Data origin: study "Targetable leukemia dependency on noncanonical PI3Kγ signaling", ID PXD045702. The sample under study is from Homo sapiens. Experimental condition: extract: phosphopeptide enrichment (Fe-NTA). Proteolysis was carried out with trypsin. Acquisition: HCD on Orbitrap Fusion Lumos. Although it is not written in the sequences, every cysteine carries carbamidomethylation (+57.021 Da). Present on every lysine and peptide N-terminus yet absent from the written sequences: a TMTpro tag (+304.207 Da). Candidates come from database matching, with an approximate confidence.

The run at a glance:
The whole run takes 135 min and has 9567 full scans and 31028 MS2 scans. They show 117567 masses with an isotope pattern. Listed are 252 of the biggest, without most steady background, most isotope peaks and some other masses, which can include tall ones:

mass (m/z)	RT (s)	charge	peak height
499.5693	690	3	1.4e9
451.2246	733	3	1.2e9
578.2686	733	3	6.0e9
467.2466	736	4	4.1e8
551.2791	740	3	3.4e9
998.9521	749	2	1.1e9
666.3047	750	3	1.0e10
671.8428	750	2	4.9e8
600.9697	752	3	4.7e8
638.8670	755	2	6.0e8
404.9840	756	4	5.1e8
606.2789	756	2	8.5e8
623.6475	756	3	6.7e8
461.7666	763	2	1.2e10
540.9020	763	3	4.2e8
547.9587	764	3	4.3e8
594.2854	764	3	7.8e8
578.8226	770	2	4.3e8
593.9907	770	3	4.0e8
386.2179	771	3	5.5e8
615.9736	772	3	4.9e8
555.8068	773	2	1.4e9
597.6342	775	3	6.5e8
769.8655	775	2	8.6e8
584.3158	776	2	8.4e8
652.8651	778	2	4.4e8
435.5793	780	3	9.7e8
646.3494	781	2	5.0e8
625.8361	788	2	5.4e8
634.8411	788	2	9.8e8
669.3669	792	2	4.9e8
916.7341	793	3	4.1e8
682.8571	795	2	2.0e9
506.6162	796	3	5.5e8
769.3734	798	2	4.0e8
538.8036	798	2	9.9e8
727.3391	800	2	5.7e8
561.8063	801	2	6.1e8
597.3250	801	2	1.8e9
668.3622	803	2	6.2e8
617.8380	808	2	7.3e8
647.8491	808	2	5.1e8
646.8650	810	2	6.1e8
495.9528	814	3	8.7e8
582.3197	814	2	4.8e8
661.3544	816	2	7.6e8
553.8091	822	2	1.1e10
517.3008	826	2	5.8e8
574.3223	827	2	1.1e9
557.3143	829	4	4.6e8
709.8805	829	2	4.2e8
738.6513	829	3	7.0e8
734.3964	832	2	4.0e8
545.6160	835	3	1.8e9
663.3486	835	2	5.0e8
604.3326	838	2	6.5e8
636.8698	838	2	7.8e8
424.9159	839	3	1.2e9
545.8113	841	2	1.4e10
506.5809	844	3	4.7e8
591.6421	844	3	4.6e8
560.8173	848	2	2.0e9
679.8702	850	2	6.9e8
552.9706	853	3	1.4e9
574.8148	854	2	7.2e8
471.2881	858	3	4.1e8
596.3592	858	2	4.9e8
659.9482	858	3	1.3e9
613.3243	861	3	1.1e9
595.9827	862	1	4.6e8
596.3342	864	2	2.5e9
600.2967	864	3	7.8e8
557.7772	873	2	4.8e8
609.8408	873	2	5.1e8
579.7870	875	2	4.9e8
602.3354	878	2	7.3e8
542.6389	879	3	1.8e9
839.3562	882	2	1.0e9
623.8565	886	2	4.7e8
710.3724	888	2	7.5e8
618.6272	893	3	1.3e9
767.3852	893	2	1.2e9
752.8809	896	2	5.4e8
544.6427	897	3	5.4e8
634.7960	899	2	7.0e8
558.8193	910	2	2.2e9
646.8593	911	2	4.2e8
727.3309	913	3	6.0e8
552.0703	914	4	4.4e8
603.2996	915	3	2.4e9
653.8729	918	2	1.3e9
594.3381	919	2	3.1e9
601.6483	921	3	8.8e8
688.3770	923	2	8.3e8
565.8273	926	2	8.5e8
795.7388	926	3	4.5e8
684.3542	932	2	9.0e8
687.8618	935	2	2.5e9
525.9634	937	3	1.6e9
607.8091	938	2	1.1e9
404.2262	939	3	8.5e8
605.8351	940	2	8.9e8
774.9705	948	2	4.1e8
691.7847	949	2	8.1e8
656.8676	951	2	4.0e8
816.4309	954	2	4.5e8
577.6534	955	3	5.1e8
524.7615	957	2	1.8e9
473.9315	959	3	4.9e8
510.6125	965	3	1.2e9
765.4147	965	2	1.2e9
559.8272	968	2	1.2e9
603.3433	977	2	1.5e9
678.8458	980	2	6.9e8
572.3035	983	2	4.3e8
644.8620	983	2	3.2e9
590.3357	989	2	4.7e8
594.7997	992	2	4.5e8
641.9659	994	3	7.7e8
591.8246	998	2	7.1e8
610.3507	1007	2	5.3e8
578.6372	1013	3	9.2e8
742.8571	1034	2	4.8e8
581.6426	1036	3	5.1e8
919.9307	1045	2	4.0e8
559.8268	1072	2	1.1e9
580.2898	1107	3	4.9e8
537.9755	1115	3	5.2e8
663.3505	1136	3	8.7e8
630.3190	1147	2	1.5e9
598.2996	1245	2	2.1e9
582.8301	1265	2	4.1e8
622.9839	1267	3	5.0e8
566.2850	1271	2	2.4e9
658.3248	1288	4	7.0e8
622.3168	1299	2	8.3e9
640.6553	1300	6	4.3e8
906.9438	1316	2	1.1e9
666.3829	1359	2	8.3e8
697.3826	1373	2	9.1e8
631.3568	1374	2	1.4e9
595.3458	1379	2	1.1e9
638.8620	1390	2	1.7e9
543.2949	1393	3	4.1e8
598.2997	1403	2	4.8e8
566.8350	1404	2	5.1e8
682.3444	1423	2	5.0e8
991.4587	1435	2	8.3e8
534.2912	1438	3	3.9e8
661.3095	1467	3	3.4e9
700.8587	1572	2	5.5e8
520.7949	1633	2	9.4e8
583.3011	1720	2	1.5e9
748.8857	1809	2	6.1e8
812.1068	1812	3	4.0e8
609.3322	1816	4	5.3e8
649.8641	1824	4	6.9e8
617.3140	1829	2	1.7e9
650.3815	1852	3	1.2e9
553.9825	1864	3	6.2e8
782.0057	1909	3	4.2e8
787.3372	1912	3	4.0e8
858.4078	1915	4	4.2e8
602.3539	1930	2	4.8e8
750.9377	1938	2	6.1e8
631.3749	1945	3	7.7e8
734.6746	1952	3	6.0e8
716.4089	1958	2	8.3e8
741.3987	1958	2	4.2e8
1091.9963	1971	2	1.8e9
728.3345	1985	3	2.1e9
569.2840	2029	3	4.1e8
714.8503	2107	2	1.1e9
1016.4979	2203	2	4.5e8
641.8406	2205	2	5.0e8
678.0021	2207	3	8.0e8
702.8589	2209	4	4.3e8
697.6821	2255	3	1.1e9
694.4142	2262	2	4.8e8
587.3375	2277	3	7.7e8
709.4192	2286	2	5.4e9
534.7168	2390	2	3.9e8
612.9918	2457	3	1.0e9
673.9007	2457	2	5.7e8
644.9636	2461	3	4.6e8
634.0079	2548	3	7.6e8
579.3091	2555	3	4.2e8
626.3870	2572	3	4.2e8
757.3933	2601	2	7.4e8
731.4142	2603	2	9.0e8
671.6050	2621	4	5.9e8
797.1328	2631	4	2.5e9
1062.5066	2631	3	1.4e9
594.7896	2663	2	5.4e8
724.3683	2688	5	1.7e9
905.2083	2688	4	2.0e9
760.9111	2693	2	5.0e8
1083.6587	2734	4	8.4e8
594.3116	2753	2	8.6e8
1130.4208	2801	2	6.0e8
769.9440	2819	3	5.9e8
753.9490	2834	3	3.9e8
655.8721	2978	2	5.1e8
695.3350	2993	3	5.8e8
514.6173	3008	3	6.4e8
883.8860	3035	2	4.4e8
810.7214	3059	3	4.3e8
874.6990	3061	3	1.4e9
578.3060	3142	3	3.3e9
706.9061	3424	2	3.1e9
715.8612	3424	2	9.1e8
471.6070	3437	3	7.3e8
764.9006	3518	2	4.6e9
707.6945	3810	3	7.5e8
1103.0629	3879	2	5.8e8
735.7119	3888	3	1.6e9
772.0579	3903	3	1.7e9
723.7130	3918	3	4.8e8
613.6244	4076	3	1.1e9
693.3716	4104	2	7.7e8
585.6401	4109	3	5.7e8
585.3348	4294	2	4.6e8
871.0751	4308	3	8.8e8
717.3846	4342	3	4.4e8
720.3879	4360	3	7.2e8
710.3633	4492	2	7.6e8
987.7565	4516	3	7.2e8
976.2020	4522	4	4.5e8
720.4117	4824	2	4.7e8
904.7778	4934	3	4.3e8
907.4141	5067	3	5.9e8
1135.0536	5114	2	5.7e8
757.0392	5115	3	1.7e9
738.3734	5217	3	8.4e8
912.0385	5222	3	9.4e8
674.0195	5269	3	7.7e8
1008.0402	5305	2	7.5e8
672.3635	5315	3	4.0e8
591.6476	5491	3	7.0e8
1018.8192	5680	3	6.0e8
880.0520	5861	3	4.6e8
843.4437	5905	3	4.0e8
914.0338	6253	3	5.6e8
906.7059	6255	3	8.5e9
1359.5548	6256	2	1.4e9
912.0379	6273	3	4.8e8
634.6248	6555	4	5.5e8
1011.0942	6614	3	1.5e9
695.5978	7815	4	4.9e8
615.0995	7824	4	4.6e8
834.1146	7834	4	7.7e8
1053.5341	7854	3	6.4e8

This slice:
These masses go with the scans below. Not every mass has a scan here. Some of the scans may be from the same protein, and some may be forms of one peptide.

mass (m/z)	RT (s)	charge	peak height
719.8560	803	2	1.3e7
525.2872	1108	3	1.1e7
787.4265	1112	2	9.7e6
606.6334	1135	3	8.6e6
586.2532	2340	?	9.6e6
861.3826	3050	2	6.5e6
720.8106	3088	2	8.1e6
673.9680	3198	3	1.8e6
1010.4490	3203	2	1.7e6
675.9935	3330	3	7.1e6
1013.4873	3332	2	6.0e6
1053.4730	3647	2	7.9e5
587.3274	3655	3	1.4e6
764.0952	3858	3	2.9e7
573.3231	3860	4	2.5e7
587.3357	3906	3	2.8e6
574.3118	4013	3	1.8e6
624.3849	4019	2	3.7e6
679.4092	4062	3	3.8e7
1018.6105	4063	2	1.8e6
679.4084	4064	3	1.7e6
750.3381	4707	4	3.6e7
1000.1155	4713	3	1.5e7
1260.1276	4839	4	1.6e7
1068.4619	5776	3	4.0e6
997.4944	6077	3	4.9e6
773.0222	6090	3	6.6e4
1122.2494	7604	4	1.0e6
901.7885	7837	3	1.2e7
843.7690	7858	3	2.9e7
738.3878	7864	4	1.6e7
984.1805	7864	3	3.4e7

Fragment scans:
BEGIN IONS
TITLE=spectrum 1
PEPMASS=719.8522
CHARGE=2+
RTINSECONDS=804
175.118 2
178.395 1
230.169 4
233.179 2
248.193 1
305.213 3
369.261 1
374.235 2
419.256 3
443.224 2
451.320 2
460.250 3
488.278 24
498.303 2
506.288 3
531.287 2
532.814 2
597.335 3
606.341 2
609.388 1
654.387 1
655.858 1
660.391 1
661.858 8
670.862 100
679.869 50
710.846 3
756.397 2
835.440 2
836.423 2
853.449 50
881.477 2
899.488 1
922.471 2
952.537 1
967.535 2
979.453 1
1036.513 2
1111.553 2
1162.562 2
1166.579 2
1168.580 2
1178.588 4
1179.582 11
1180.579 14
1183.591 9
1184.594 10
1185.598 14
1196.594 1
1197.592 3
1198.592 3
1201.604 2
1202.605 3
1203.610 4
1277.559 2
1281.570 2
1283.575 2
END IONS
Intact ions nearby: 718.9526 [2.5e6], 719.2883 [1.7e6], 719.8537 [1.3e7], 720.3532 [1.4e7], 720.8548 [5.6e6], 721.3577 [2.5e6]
Fragment annotation: {"y1": 175.118, "tag ion": 305.213, "b1": 419.256, "y4-NH3": 443.224, "y4": 460.250, "b2-H3PO4": 488.278, "y5": 531.287, "precursor-H3PO4 2+": 670.862, "precursor-H2O 2+": 710.846, "y7": 756.397, "y8-H2O": 835.440, "y8-NH3": 836.423, "y8": 853.449, "b6-H3PO4": 881.477, "y9-H3PO4": 922.471, "b6": 979.453}
Putative IDs:
#1 NS[Phospho]PPQAPSTR (prob. 99%)
Protein: Serine/threonine-protein kinase 11-interacting protein (STK11IP, Q8N1F8)

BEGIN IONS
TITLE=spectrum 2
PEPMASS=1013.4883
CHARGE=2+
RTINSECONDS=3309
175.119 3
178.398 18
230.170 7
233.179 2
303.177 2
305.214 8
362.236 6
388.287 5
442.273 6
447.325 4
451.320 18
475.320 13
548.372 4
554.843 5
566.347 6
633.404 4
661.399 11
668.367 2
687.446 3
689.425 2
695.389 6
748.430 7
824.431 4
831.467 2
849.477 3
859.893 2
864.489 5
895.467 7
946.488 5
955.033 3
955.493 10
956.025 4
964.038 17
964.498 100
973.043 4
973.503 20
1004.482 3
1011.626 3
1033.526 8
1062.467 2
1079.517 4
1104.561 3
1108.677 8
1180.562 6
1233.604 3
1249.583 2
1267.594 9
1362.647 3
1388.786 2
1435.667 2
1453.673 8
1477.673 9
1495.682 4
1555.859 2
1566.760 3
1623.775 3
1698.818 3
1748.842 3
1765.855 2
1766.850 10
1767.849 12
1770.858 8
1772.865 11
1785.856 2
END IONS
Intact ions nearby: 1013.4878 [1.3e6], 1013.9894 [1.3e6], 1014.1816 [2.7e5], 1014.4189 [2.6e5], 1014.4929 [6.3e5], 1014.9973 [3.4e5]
Fragment annotation: {"tag ion": 305.214, "b1": 362.236, "a2": 447.325, "y1": 451.320, "b2": 475.320, "y2": 566.347, "a3": 633.404, "b3": 661.399, "y3": 695.389, "b4": 748.430, "y4": 824.431, "b5-H2O": 831.467, "b5": 849.477, "y5": 895.467, "b6-H2O": 946.488, "b6": 964.498, "precursor-H2O 2+": 1004.482, "b7-H3PO4": 1033.526, "y6": 1062.467, "y7-H3PO4": 1079.517, "b8-H3PO4": 1104.561, "y8-H3PO4": 1180.562, "b9-H3PO4": 1233.604, "y9-H3PO4": 1267.594, "b10-H3PO4": 1362.647, "y10-H3PO4": 1453.673, "b11-H3PO4": 1477.673, "y11-H3PO4": 1566.760}
Putative IDs:
#1 GLWSTDS[Phospho]AEEDK (prob. 99%)
Protein: M-phase phosphoprotein 8 (MPHOSPH8, Q99549)

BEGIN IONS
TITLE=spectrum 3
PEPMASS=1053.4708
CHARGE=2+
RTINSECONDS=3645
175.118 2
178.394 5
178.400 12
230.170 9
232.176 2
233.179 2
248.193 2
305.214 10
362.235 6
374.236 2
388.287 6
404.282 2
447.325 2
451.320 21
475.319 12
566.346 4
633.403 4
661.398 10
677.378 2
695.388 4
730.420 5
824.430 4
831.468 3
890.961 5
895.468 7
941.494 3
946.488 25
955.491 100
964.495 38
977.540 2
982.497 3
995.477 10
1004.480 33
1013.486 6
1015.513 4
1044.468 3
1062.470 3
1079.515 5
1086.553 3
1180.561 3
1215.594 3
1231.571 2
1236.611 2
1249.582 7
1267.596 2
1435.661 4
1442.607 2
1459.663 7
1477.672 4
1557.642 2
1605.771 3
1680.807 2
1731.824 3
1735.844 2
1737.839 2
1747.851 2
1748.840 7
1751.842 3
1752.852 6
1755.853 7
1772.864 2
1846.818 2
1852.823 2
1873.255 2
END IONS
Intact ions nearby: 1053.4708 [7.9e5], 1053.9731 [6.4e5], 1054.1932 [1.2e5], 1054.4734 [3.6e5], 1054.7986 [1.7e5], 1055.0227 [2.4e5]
Relative to scan 2, the neutral mass is about 79.96 Da heavier. Recurring here: that scan's b2, b3, y1, y2, y3, y4, y5 and y6. Shifted by that mass: that scan's b6 to 1044.468.
Fragment annotation: {"tag ion": 305.214, "b1": 362.235, "a2": 447.325, "y1": 451.320, "b2": 475.319, "y2": 566.346, "a3": 633.403, "b3": 661.398, "y3-H2O": 677.378, "y3": 695.388, "b4-H3PO4": 730.420, "y4": 824.430, "b5-H3PO4": 831.468, "y5": 895.468, "b6-H3PO4": 946.488, "y6-H3PO4": 964.495, "precursor-H3PO4 2+": 1004.480, "b6": 1044.468, "y6": 1062.470, "y7-H3PO4": 1079.515, "y8-H3PO4": 1180.561, "b10-H3PO4": 1442.607, "b11-H3PO4": 1557.642}
Putative IDs:
#1 GLWS[Phospho]TDS[Phospho]AEEDK (prob. 99%)
Protein: M-phase phosphoprotein 8 (MPHOSPH8, Q99549)

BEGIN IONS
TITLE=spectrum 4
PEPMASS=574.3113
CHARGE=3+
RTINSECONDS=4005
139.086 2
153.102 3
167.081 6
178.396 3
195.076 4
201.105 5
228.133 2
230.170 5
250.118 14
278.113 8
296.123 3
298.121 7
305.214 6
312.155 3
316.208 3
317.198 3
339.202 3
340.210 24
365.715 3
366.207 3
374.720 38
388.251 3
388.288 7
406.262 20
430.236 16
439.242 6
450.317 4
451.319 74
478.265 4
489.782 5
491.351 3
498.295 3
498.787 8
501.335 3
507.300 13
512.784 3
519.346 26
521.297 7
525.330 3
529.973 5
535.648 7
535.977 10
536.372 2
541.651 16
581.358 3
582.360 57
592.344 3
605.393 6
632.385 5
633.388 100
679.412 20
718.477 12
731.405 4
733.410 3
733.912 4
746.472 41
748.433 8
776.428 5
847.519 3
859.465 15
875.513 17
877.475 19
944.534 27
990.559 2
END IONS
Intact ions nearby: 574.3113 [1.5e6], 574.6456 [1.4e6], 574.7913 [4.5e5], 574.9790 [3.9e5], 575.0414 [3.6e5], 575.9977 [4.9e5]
Fragment annotation: {"int LN": 228.133, "tag ion": 305.214, "y3 2+": 340.210, "y4-H3PO4 2+": 374.720, "b1": 406.262, "y5-H3PO4 2+": 439.242, "y1": 451.319, "a2": 491.351, "b2-H2O": 501.335, "b2": 519.346, "precursor-H3PO4 3+": 541.651, "y2": 582.360, "a3": 605.393, "b3": 633.388, "y3": 679.412, "a4": 718.477, "b4": 746.472, "y4-H3PO4": 748.433, "a5": 847.519, "b5": 875.513, "y5-H3PO4": 877.475, "b6-H3PO4": 944.534, "y6-H3PO4": 990.559}
Putative IDs:
#1 TLNLES[Phospho]PMK (prob. 99%)
Protein: SUMO-specific isopeptidase USPL1 (USPL1, Q5W0Q7)

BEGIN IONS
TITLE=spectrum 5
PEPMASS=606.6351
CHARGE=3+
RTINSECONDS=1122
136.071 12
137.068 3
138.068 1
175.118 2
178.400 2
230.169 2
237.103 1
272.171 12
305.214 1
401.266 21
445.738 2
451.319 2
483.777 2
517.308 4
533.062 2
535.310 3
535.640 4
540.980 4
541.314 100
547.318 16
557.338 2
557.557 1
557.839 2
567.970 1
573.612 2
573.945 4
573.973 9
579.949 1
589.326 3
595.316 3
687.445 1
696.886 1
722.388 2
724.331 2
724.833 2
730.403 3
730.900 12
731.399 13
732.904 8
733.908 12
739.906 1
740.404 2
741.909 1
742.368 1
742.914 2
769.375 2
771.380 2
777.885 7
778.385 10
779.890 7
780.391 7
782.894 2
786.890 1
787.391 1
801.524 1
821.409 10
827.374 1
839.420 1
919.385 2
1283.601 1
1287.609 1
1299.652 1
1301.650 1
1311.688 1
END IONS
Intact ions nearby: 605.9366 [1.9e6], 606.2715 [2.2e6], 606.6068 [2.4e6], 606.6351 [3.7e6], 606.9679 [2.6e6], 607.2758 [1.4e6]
Fragment annotation: {"tag ion": 305.214, "y4 2+": 401.266, "y1": 451.319, "y6-H3PO4 2+": 517.308, "precursor-H3PO4 3+": 573.973, "b4-H3PO4": 589.326, "y3-NH3": 687.445, "y4": 801.524, "b6-H3PO4": 919.385}
Putative IDs:
#1 GSAS[Phospho]YS[Phospho]PPRK (prob. 65%)
#2 GS[Phospho]ASYS[Phospho]PPRK (prob. 20%)
The peaks do not settle the modification site.
Protein: Protein POLR1D, isoform 2 (POLR1D, P0DPB5)

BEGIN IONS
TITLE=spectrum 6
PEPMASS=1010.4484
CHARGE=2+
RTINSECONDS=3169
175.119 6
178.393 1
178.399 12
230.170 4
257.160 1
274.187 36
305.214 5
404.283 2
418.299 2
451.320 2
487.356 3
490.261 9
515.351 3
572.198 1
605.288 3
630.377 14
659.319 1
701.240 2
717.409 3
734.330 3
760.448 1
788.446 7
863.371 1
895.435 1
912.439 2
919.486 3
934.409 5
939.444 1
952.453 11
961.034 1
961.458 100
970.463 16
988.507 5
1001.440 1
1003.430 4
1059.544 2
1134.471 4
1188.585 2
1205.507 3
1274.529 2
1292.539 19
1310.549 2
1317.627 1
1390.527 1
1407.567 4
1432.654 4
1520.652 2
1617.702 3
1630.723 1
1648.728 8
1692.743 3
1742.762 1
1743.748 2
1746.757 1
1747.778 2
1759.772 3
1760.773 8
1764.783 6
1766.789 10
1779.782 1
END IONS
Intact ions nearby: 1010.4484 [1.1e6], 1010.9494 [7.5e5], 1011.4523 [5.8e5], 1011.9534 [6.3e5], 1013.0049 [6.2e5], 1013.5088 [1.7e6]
Fragment annotation: {"y1": 175.119, "y2-NH3": 257.160, "y2": 274.187, "tag ion": 305.214, "a2": 487.356, "y4": 490.261, "b2": 515.351, "y5": 605.288, "b3": 630.377, "b4": 717.409, "y6": 734.330, "a5": 760.448, "b5": 788.446, "y7": 863.371, "b6": 919.486, "y8": 934.409, "precursor-H3PO4 2+": 961.458, "b7-H3PO4": 988.507, "precursor-H2O 2+": 1001.440, "y9-H3PO4": 1003.430, "b8-H3PO4": 1059.544, "y10-H3PO4": 1134.471, "b9-H3PO4": 1188.585, "y11-H3PO4": 1205.507, "y12-H3PO4": 1292.539, "b10-H3PO4": 1317.627, "y12": 1390.527, "y13-H3PO4": 1407.567, "b11-H3PO4": 1432.654, "y14-H3PO4": 1520.652, "b13-H3PO4": 1648.728}
Putative IDs:
#1 PLDSAMS[Phospho]AEEDTDVR (prob. 99%)
Protein: M-phase phosphoprotein 8 (MPHOSPH8, Q99549)

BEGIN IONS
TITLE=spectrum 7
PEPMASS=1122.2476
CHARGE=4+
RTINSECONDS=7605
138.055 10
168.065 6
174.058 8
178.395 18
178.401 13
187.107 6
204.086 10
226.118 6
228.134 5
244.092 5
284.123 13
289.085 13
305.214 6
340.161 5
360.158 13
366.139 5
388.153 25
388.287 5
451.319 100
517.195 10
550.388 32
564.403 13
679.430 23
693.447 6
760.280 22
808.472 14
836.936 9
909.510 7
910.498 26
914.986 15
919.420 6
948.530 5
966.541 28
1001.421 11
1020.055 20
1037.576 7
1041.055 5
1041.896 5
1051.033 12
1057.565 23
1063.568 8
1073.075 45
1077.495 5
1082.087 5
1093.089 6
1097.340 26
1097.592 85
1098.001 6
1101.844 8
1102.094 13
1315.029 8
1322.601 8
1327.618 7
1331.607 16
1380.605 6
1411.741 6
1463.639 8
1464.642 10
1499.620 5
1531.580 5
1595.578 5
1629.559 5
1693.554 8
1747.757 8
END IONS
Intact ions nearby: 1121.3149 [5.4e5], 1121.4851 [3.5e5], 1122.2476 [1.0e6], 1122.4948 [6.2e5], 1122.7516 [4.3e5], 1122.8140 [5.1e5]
Fragment annotation: none made
Putative IDs: no confident match

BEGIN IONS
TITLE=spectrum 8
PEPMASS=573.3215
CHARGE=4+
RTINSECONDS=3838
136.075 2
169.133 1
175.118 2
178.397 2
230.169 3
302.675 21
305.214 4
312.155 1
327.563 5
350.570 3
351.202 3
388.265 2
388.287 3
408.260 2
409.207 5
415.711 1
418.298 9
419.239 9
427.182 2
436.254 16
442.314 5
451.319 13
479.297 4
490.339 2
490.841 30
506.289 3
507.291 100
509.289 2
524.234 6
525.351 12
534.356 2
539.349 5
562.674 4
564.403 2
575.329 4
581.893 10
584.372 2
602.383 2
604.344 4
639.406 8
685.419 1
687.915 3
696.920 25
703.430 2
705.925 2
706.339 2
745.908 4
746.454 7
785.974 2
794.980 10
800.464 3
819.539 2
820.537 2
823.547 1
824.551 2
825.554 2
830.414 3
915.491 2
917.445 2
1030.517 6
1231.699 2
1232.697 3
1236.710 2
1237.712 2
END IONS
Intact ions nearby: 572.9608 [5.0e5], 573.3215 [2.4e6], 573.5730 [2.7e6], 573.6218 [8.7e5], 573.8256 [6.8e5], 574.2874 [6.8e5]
Fragment annotation: {"tag ion": 305.214, "int PVD": 312.155, "y3 3+": 327.563, "a1": 408.260, "int PPVD": 409.207, "int PVDD": 427.182, "b1": 436.254, "y2 2+": 442.314, "y1": 451.319, "a2": 479.297, "y3 2+": 490.841, "b2": 507.291, "int PPVDD": 524.234, "y4-H3PO4 2+": 525.351, "y5-H3PO4 2+": 581.893, "b3": 604.344, "y6-H3PO4 2+": 639.406, "y7-H3PO4 2+": 696.920, "y7 2+": 745.908, "y8-H3PO4 2+": 746.454, "y9-H3PO4 2+": 794.980, "b5": 800.464, "b6": 915.491, "b7": 1030.517}
Putative IDs:
#1 MAPPVDDLS[Phospho]PKK (prob. 99%)
Protein: PHD finger protein 3 (PHF3, Q92576)

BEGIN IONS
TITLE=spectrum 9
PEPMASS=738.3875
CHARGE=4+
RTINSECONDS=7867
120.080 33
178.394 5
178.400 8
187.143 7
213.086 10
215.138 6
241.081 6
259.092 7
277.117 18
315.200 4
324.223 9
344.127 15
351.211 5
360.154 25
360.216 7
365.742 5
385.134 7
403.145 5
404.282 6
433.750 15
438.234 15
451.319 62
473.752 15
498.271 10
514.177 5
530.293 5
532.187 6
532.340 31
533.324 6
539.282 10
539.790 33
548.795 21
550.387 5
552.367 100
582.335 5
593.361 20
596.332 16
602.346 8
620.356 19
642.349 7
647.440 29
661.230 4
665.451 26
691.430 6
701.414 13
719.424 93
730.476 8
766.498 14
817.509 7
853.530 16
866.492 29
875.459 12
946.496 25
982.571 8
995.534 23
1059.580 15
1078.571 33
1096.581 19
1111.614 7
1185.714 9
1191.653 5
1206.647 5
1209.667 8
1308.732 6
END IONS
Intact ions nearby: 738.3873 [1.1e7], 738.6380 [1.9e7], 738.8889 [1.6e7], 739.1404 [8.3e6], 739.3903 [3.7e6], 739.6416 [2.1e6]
Fragment annotation: {"imm(F)": 120.080, "int TL-CO": 187.143, "int TL": 215.138, "int EE-H2O": 241.081, "int EE": 259.092, "int FE": 277.117, "y3-H2O 2+": 324.223, "int EDSA": 403.145, "b1": 404.282, "y1": 451.319, "b2": 533.324, "y2": 552.367, "b3-H2O": 602.346, "b3": 620.356, "y3-H2O": 647.440, "y3": 665.451, "a4": 691.430, "b4-H2O": 701.414, "b4": 719.424, "y4": 766.498, "y5": 853.530, "b5": 866.492, "y6": 982.571, "b6": 995.534, "b7-H2O": 1078.571, "b7": 1096.581, "y7": 1111.614, "b8-H2O": 1191.653, "b8": 1209.667, "b9": 1308.732}
Putative IDs:
#1 VESVFETLVEDSAEEESTLTK (prob. 99%)
Protein: Hypoxia up-regulated protein 1 (HYOU1, Q9Y4L1)

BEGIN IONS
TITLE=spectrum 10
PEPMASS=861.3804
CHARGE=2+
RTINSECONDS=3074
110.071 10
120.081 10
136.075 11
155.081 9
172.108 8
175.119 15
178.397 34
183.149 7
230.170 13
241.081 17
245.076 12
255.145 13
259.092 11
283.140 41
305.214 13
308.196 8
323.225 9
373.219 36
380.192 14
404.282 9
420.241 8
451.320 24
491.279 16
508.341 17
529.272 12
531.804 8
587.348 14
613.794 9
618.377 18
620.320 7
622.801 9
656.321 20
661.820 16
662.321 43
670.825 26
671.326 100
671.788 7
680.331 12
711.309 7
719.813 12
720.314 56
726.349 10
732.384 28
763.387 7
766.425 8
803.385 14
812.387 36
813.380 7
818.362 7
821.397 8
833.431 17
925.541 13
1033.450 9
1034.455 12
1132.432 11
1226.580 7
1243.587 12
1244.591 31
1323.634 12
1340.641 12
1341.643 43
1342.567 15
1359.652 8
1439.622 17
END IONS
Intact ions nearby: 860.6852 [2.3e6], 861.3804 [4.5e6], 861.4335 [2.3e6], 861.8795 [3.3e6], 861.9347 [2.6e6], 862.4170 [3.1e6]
Fragment annotation: none made
Putative IDs: no confident match

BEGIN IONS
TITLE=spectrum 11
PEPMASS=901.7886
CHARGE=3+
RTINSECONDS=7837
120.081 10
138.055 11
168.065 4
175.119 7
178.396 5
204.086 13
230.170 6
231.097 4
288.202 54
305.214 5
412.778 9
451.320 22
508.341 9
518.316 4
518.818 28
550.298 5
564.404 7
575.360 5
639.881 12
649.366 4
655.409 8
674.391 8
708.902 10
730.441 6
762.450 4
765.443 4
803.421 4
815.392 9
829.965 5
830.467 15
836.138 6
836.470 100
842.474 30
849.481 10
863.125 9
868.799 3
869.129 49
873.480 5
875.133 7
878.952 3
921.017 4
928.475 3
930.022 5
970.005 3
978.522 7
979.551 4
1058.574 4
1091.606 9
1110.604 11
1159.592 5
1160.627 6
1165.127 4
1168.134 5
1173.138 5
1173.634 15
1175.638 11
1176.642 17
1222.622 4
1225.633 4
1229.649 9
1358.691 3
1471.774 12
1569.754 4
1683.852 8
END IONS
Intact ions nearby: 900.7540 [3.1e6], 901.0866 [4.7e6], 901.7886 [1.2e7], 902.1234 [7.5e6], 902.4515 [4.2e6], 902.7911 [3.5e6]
Fragment annotation: {"imm(F)": 120.081, "y1": 175.119, "y2": 288.202, "tag ion": 305.214, "b2 2+": 412.778, "b4 2+": 518.818, "y4": 550.298, "b5 2+": 575.360, "b6 2+": 639.881, "y5": 649.366, "b7-H3PO4 2+": 674.391, "y6": 762.450, "y7": 849.481, "precursor-H3PO4 3+": 869.129, "b10-H3PO4 2+": 878.952, "y8": 978.522, "y9": 1091.606, "b15-H3PO4 2+": 1159.592, "y10-H3PO4": 1160.627, "y13-H3PO4": 1569.754}
Putative IDs:
#1 SKPDLES[Phospho]S[Phospho]LESLVFDLR (prob. 99%)
Protein: M-phase phosphoprotein 8 (MPHOSPH8, Q99549)

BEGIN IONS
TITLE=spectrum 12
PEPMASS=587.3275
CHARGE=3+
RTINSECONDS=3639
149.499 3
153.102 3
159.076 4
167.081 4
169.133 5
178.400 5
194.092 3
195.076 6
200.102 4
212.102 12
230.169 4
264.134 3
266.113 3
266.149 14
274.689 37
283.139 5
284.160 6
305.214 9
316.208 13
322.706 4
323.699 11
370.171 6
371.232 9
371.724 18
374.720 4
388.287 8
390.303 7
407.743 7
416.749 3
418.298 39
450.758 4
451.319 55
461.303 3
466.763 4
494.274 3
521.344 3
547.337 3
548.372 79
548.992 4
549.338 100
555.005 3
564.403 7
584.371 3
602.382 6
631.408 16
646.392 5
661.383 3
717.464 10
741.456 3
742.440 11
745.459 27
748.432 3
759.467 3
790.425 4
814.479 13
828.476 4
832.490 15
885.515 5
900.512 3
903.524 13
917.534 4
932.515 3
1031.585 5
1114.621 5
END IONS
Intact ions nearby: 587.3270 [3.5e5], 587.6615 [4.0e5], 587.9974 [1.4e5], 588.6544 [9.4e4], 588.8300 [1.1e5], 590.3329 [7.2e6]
Fragment annotation: {"int SA": 159.076, "int AQ": 200.102, "int PVS-H2O": 266.149, "y2 2+": 274.689, "int PVS": 284.160, "tag ion": 305.214, "y3-H3PO4 2+": 316.208, "a1": 390.303, "b1": 418.298, "y1": 451.319, "a2": 521.344, "y2": 548.372, "b2": 549.338, "y3-H3PO4": 631.408, "b3": 646.392, "a4": 717.464, "b4": 745.459, "y4-H3PO4": 759.467, "b5-H2O": 814.479, "b5": 832.490, "b6-H2O": 885.515, "b6": 903.524, "y6-H3PO4": 917.534, "b7": 1031.585, "b8-H3PO4": 1114.621}
Putative IDs:
#1 LMPVSAQT[Phospho]PK (prob. 99%)
Protein: M-phase phosphoprotein 8 (MPHOSPH8, Q99549)

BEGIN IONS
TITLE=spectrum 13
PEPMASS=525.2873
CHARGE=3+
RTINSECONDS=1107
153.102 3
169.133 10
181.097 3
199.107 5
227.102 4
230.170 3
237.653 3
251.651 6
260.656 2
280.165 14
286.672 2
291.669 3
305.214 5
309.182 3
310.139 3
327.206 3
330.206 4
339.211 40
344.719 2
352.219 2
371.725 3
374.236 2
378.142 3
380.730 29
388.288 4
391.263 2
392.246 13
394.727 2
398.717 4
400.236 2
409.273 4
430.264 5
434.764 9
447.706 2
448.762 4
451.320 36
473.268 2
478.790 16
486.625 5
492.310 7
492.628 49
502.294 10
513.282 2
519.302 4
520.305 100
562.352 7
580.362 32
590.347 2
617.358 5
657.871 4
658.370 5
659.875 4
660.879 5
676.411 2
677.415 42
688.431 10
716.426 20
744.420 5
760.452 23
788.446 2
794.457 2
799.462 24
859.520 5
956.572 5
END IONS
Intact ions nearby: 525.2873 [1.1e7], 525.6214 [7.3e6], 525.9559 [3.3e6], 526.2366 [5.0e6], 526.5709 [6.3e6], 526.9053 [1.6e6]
Fragment annotation: {"int PE-CO": 199.107, "int PE": 227.102, "tag ion": 305.214, "y3-H2O 2+": 330.206, "y3 2+": 339.211, "int PVT[Phospho]": 378.142, "y4-H3PO4 2+": 380.730, "b1": 392.246, "y5-H3PO4 2+": 430.264, "y1": 451.320, "y6-H3PO4 2+": 478.790, "a2": 492.310, "precursor-H3PO4 3+": 492.628, "b2-H2O": 502.294, "b2": 520.305, "y2-H2O": 562.352, "y2": 580.362, "b3": 617.358, "y3": 677.415, "a4": 688.431, "b4": 716.426, "y4-H3PO4": 760.452, "b5-H3PO4": 799.462, "y5-H3PO4": 859.520, "y6-H3PO4": 956.572}
Putative IDs:
#1 SQPVT[Phospho]PEK (prob. 99%)
Protein: Telomeric repeat-binding factor 1 (TERF1, P54274)

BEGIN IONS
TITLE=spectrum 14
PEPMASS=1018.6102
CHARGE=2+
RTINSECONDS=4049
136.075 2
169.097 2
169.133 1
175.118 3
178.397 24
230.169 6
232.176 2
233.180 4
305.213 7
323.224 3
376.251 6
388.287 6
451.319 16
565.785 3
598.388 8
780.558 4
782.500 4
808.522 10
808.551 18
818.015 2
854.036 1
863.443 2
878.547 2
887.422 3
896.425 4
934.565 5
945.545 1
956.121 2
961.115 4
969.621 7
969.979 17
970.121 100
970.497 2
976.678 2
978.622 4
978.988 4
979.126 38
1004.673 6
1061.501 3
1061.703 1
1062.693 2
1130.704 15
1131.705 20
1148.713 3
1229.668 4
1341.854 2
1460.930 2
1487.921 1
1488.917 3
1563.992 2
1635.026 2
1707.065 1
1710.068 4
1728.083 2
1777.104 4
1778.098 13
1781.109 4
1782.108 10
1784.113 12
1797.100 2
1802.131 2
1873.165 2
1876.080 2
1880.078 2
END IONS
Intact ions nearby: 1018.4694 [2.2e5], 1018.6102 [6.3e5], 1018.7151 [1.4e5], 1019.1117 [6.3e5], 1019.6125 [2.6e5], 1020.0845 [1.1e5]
Fragment annotation: {"tag ion": 305.213, "b1": 376.251, "y1": 451.319, "y2": 598.388, "a2": 780.558, "y4": 808.522, "b2": 808.551, "y6-H3PO4": 934.565, "precursor-H3PO4 2+": 969.621, "a4": 976.678, "b4": 1004.673, "b5": 1061.703, "b9-H3PO4": 1487.921}
Putative IDs:
#1 AKPVGS[Phospho]PLFK (prob. 99%)
Protein: PHD finger protein 3 (PHF3, Q92576)

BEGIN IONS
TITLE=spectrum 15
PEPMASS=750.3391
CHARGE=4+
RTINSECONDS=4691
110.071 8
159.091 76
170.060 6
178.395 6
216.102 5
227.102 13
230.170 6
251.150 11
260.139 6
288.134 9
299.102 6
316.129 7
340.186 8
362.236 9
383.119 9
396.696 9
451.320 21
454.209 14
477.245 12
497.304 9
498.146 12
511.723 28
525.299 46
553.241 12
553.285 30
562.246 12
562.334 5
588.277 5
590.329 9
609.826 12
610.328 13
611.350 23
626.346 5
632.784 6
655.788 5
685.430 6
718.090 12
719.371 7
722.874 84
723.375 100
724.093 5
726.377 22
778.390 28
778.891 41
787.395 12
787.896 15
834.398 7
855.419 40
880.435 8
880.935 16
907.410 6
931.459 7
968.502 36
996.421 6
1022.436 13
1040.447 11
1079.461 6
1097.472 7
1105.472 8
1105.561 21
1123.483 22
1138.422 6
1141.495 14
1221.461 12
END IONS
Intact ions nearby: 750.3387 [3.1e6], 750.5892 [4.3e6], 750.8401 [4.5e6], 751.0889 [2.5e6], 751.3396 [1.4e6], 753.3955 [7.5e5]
Fragment annotation: {"imm(H)": 110.071, "imm(W)": 159.091, "int EP": 227.102, "int IH": 251.150, "int TW-CO": 260.139, "int TW": 288.134, "int WE": 316.129, "int PEI": 340.186, "b1": 362.236, "y1": 451.320, "int PEIH": 477.245, "a2": 497.304, "b2": 525.299, "y6 2+": 553.285, "int PEIHL": 590.329, "y7 2+": 609.826, "y7 2+ iso1": 610.328, "y2": 611.350, "b3": 626.346, "int PEIHLE": 719.371, "y9 2+": 722.874, "y9 2+ iso1": 723.375, "y3": 726.377, "y10-H2O 2+": 778.390, "y10-H2O 2+ iso1": 778.891, "y10 2+": 787.395, "y10 2+ iso1": 787.896, "y4": 855.419, "y11 2+": 880.435, "y11 2+ iso1": 880.935, "y5": 968.502, "b7-H3PO4": 1040.447, "y6": 1105.561, "b7": 1138.422, "b8-H3PO4": 1141.495, "b8-H2O": 1221.461}
Putative IDs:
#1 GYTS[Phospho]DDDTWEPEIHLEDCK (prob. 98%)
Protein: M-phase phosphoprotein 8 (MPHOSPH8, Q99549)

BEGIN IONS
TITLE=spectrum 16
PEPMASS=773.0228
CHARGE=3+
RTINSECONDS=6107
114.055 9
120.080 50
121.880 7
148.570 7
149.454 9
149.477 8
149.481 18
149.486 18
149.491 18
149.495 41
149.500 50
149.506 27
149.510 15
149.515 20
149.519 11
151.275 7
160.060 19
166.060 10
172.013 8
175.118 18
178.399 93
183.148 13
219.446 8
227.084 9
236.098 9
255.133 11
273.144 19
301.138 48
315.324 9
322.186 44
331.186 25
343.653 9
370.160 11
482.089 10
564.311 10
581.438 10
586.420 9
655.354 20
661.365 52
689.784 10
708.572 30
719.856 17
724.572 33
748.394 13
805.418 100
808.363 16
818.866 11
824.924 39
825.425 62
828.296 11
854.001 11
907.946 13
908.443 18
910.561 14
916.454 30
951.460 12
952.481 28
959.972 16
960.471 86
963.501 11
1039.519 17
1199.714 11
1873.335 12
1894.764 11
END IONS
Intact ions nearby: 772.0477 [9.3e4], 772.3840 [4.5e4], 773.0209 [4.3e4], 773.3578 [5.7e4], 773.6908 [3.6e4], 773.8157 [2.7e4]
Fragment annotation: none made
Putative IDs: no peptide assigned

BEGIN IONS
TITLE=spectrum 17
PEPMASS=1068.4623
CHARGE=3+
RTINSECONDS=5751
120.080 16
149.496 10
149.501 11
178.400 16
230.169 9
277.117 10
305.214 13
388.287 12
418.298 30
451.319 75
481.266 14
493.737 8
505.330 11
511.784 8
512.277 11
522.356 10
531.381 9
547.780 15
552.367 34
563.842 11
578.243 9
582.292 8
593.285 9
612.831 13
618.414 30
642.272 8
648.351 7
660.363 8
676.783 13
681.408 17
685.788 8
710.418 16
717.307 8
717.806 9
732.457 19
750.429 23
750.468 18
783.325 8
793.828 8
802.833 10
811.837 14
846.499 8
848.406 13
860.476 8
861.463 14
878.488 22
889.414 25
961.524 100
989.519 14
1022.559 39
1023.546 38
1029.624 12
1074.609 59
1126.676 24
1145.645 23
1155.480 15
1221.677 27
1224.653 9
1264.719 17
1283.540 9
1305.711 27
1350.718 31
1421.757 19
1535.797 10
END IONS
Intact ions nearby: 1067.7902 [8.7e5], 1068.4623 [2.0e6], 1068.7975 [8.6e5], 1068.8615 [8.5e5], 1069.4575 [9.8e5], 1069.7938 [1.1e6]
Fragment annotation: {"imm(F)": 120.080, "int FE": 277.117, "tag ion": 305.214, "b1": 418.298, "y1": 451.319, "b2": 505.330, "y2": 552.367, "b3": 618.414, "y3": 681.408, "b4": 732.457, "y4-H3PO4": 750.429, "b5": 846.499, "y4": 848.406, "y5-H3PO4": 878.488, "b6": 961.524, "b7": 1074.609, "b8": 1221.677, "b9": 1350.718, "b10": 1421.757, "b11": 1535.797}
Putative IDs:
#1 LSLNNDIFEANS[Phospho]DS[Phospho]DQQS[Phospho]ETK (prob. 90%)
Protein: M-phase phosphoprotein 8 (MPHOSPH8, Q99549)

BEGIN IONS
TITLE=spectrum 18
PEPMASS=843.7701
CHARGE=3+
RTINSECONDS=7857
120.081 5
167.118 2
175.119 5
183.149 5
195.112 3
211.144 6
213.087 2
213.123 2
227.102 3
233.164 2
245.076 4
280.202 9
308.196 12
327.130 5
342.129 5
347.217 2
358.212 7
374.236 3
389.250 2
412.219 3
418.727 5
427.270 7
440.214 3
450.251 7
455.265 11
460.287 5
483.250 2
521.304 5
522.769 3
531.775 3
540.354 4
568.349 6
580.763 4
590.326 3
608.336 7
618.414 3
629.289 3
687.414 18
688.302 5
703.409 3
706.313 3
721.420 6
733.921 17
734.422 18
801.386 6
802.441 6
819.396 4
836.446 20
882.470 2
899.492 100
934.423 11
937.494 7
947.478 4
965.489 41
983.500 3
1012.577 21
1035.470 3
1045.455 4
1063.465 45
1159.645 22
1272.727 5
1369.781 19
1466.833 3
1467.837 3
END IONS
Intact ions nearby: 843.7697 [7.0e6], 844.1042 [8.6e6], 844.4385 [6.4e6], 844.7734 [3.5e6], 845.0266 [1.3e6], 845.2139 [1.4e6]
Fragment annotation: {"imm(F)": 120.081, "int PP-CO": 167.118, "y1": 175.119, "int PL-CO": 183.149, "int PP": 195.112, "int PL": 211.144, "int PD": 213.087, "int EP": 227.102, "int DE": 245.076, "int PPL": 308.196, "int PDN": 327.130, "int DEP": 342.129, "int PLF": 358.212, "y3": 389.250, "int IPDN": 440.214, "y8 2+": 450.251, "int PPLF": 455.265, "y4": 460.287, "b2-H3PO4": 521.304, "int PPLFI": 568.349, "b3-H3PO4": 608.336, "y6": 687.414, "b3-H2O": 688.302, "b3": 706.313, "b4-H3PO4": 721.420, "y13 2+": 733.921, "y13 2+ iso1": 734.422, "b4-H2O": 801.386, "y7": 802.441, "b4": 819.396, "b5-H3PO4": 836.446, "y8-NH3": 882.470, "y8": 899.492, "b5": 934.423, "b6-H3PO4": 965.489, "y9": 1012.577, "a6": 1035.470, "b6-H2O": 1045.455, "b6": 1063.465, "y10": 1159.645, "y11": 1272.727, "y12": 1369.781, "y13": 1466.833, "y13 iso1": 1467.837}
Putative IDs:
#1 S[Phospho]FSLDEPPLFIPDNIATIR (prob. 99%)
Protein: PHD finger protein 3 (PHF3, Q92576)

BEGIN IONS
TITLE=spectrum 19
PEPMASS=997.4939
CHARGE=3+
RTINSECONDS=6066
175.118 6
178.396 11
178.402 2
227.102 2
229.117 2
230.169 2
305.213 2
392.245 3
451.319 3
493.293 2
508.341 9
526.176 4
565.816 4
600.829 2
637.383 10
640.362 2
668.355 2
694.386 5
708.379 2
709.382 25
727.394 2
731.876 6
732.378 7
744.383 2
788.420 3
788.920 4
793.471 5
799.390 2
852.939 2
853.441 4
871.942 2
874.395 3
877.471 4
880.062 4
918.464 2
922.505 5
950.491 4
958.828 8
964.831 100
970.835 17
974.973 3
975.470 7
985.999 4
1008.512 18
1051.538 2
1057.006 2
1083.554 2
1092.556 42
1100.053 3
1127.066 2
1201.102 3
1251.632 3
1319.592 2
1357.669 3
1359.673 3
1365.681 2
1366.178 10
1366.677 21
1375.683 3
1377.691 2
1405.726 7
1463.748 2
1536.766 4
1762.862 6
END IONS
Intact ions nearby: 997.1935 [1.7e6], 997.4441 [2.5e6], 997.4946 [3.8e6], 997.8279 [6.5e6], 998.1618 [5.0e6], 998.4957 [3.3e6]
Fragment annotation: {"y1": 175.118, "int PE": 227.102, "int VE": 229.117, "tag ion": 305.213, "b1": 392.245, "b2": 493.293, "b8-H3PO4 2+": 565.816, "b3": 640.362, "y6": 694.386, "b4-H3PO4": 709.382, "b11-H3PO4 2+": 744.383, "b14-H3PO4 2+": 871.942, "b6-H3PO4": 877.471, "precursor-H3PO4 3+": 964.831, "b16-H3PO4 2+": 985.999, "y18 2+": 1008.512, "y9": 1051.538, "y20-H2O 2+": 1083.554, "y20 2+": 1092.556, "b18-H3PO4 2+": 1100.053, "y21-H3PO4 2+": 1127.066, "y13": 1405.726, "y14": 1536.766, "y16": 1762.862}
Putative IDs:
#1 STFS[Phospho]PAPRPEMPGTVEVESTFLAR (prob. 99%)
Protein: PHD finger protein 3 (PHF3, Q92576)

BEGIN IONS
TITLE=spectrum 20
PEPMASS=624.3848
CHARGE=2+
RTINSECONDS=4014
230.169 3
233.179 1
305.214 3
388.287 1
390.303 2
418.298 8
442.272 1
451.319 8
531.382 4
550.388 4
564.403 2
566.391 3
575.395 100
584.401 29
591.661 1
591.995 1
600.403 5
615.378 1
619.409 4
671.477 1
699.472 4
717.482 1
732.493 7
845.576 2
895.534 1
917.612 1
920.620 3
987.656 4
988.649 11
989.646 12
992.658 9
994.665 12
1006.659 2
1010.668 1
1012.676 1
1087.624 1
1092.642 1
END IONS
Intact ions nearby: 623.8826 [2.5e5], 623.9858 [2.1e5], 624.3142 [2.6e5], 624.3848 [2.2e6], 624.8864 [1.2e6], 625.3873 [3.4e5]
Fragment annotation: none made
Putative IDs: unknown

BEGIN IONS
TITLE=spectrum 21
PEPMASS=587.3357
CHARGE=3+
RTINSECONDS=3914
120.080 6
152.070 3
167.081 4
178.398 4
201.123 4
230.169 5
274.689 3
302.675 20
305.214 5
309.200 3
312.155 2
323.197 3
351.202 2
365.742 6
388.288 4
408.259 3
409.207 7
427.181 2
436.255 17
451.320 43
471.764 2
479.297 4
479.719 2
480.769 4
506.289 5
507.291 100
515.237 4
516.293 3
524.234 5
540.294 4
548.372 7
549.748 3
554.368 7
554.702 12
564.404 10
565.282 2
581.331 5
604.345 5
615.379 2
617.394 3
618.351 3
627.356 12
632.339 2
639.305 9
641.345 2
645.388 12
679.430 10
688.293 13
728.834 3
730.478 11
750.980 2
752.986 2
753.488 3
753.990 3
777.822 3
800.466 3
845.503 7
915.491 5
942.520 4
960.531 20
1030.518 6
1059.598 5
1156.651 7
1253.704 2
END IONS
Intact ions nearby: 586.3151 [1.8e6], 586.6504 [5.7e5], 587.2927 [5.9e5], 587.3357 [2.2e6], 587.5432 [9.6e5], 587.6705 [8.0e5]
Against scan 8, this peptide measures about 530.27 Da lighter. The peaks in common include that scan's b1, b2, b3, b5, b6, b7 and y1. Moved by the same mass, divided by the ion's charge: scan 8's y7 2+ to 480.769 (y6 2+ here).
Fragment annotation: {"int S[Dehydrated]P": 167.081, "y2 2+": 274.689, "tag ion": 305.214, "y3 2+": 309.200, "int PVD": 312.155, "y4 2+": 365.742, "a1": 408.259, "int PPVD": 409.207, "int PVDD": 427.181, "b1": 436.255, "y1": 451.320, "y6-H2O 2+": 471.764, "a2": 479.297, "y6 2+": 480.769, "b2": 507.291, "int PPVDD": 524.234, "y2": 548.372, "precursor-H2O 3+": 581.331, "b3": 604.345, "y3": 617.394, "y9-H2O 2+": 618.351, "y9 2+": 627.356, "y4": 730.478, "b5": 800.466, "y5": 845.503, "b6": 915.491, "y6-H2O": 942.520, "y6": 960.531, "b7": 1030.518, "y7": 1059.598, "y8": 1156.651, "y9": 1253.704}
Putative IDs:
#1 MAPPVDDLS[Dehydrated]PK (prob. 90%)
Protein: PHD finger protein 3 (PHF3, Q92576)

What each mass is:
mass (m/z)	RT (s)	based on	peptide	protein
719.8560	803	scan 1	NS[Phospho]PPQAPSTR	STK11IP
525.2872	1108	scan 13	SQPVT[Phospho]PEK	TERF1
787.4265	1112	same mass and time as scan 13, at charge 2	SQPVT[Phospho]PEK	TERF1
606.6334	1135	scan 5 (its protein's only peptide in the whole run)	GSAS[Phospho]YS[Phospho]PPRK (site uncertain)	POLR1D (rests on one peptide)
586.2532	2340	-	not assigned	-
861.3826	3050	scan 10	not assigned	-
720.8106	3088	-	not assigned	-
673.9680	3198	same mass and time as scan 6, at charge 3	PLDSAMS[Phospho]AEEDTDVR	MPHOSPH8
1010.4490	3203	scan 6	PLDSAMS[Phospho]AEEDTDVR	MPHOSPH8
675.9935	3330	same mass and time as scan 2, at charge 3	GLWSTDS[Phospho]AEEDK	MPHOSPH8
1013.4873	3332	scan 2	GLWSTDS[Phospho]AEEDK	MPHOSPH8
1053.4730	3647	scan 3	GLWS[Phospho]TDS[Phospho]AEEDK	MPHOSPH8
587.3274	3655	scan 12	LMPVSAQT[Phospho]PK	MPHOSPH8
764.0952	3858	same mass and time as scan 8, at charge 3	MAPPVDDLS[Phospho]PKK	PHF3
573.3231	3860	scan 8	MAPPVDDLS[Phospho]PKK	PHF3
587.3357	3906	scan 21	MAPPVDDLS[Dehydrated]PK	PHF3
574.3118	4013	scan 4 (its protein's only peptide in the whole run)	TLNLES[Phospho]PMK	USPL1 (rests on one peptide)
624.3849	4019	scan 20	not assigned	-
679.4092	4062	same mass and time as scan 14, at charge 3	AKPVGS[Phospho]PLFK	PHF3
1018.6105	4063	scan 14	AKPVGS[Phospho]PLFK	PHF3
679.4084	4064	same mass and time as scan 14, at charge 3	AKPVGS[Phospho]PLFK	PHF3
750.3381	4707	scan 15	GYTS[Phospho]DDDTWEPEIHLEDCK	MPHOSPH8
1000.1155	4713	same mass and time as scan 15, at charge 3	GYTS[Phospho]DDDTWEPEIHLEDCK	MPHOSPH8
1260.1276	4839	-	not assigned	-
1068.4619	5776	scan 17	LSLNNDIFEANS[Phospho]DS[Phospho]DQQS[Phospho]ETK	MPHOSPH8
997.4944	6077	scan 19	STFS[Phospho]PAPRPEMPGTVEVESTFLAR	PHF3
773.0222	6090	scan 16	not assigned	-
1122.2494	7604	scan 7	not assigned	-
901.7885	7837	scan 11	SKPDLES[Phospho]S[Phospho]LESLVFDLR	MPHOSPH8
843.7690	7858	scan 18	S[Phospho]FSLDEPPLFIPDNIATIR	PHF3
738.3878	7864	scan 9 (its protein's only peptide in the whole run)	VESVFETLVEDSAEEESTLTK	HYOU1 (rests on one peptide)
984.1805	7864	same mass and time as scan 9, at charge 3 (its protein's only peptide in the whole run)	VESVFETLVEDSAEEESTLTK	HYOU1 (rests on one peptide)

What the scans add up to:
- Scans 2, 3, 6, 11, 12, 15 and 17: 6 peptides of M-phase phosphoprotein 8 (MPHOSPH8, Q99549). These scans cover residues 82-100, 125-145, 182-198, 313-327, 378-387 and 397-408 of its 860 residues.
- Scans 8, 14, 18, 19 and 21: 5 peptides of PHD finger protein 3 (PHF3, Q92576). These scans cover residues 278-287, 680-698, 1125-1136 and 1181-1204 of its 2039 residues.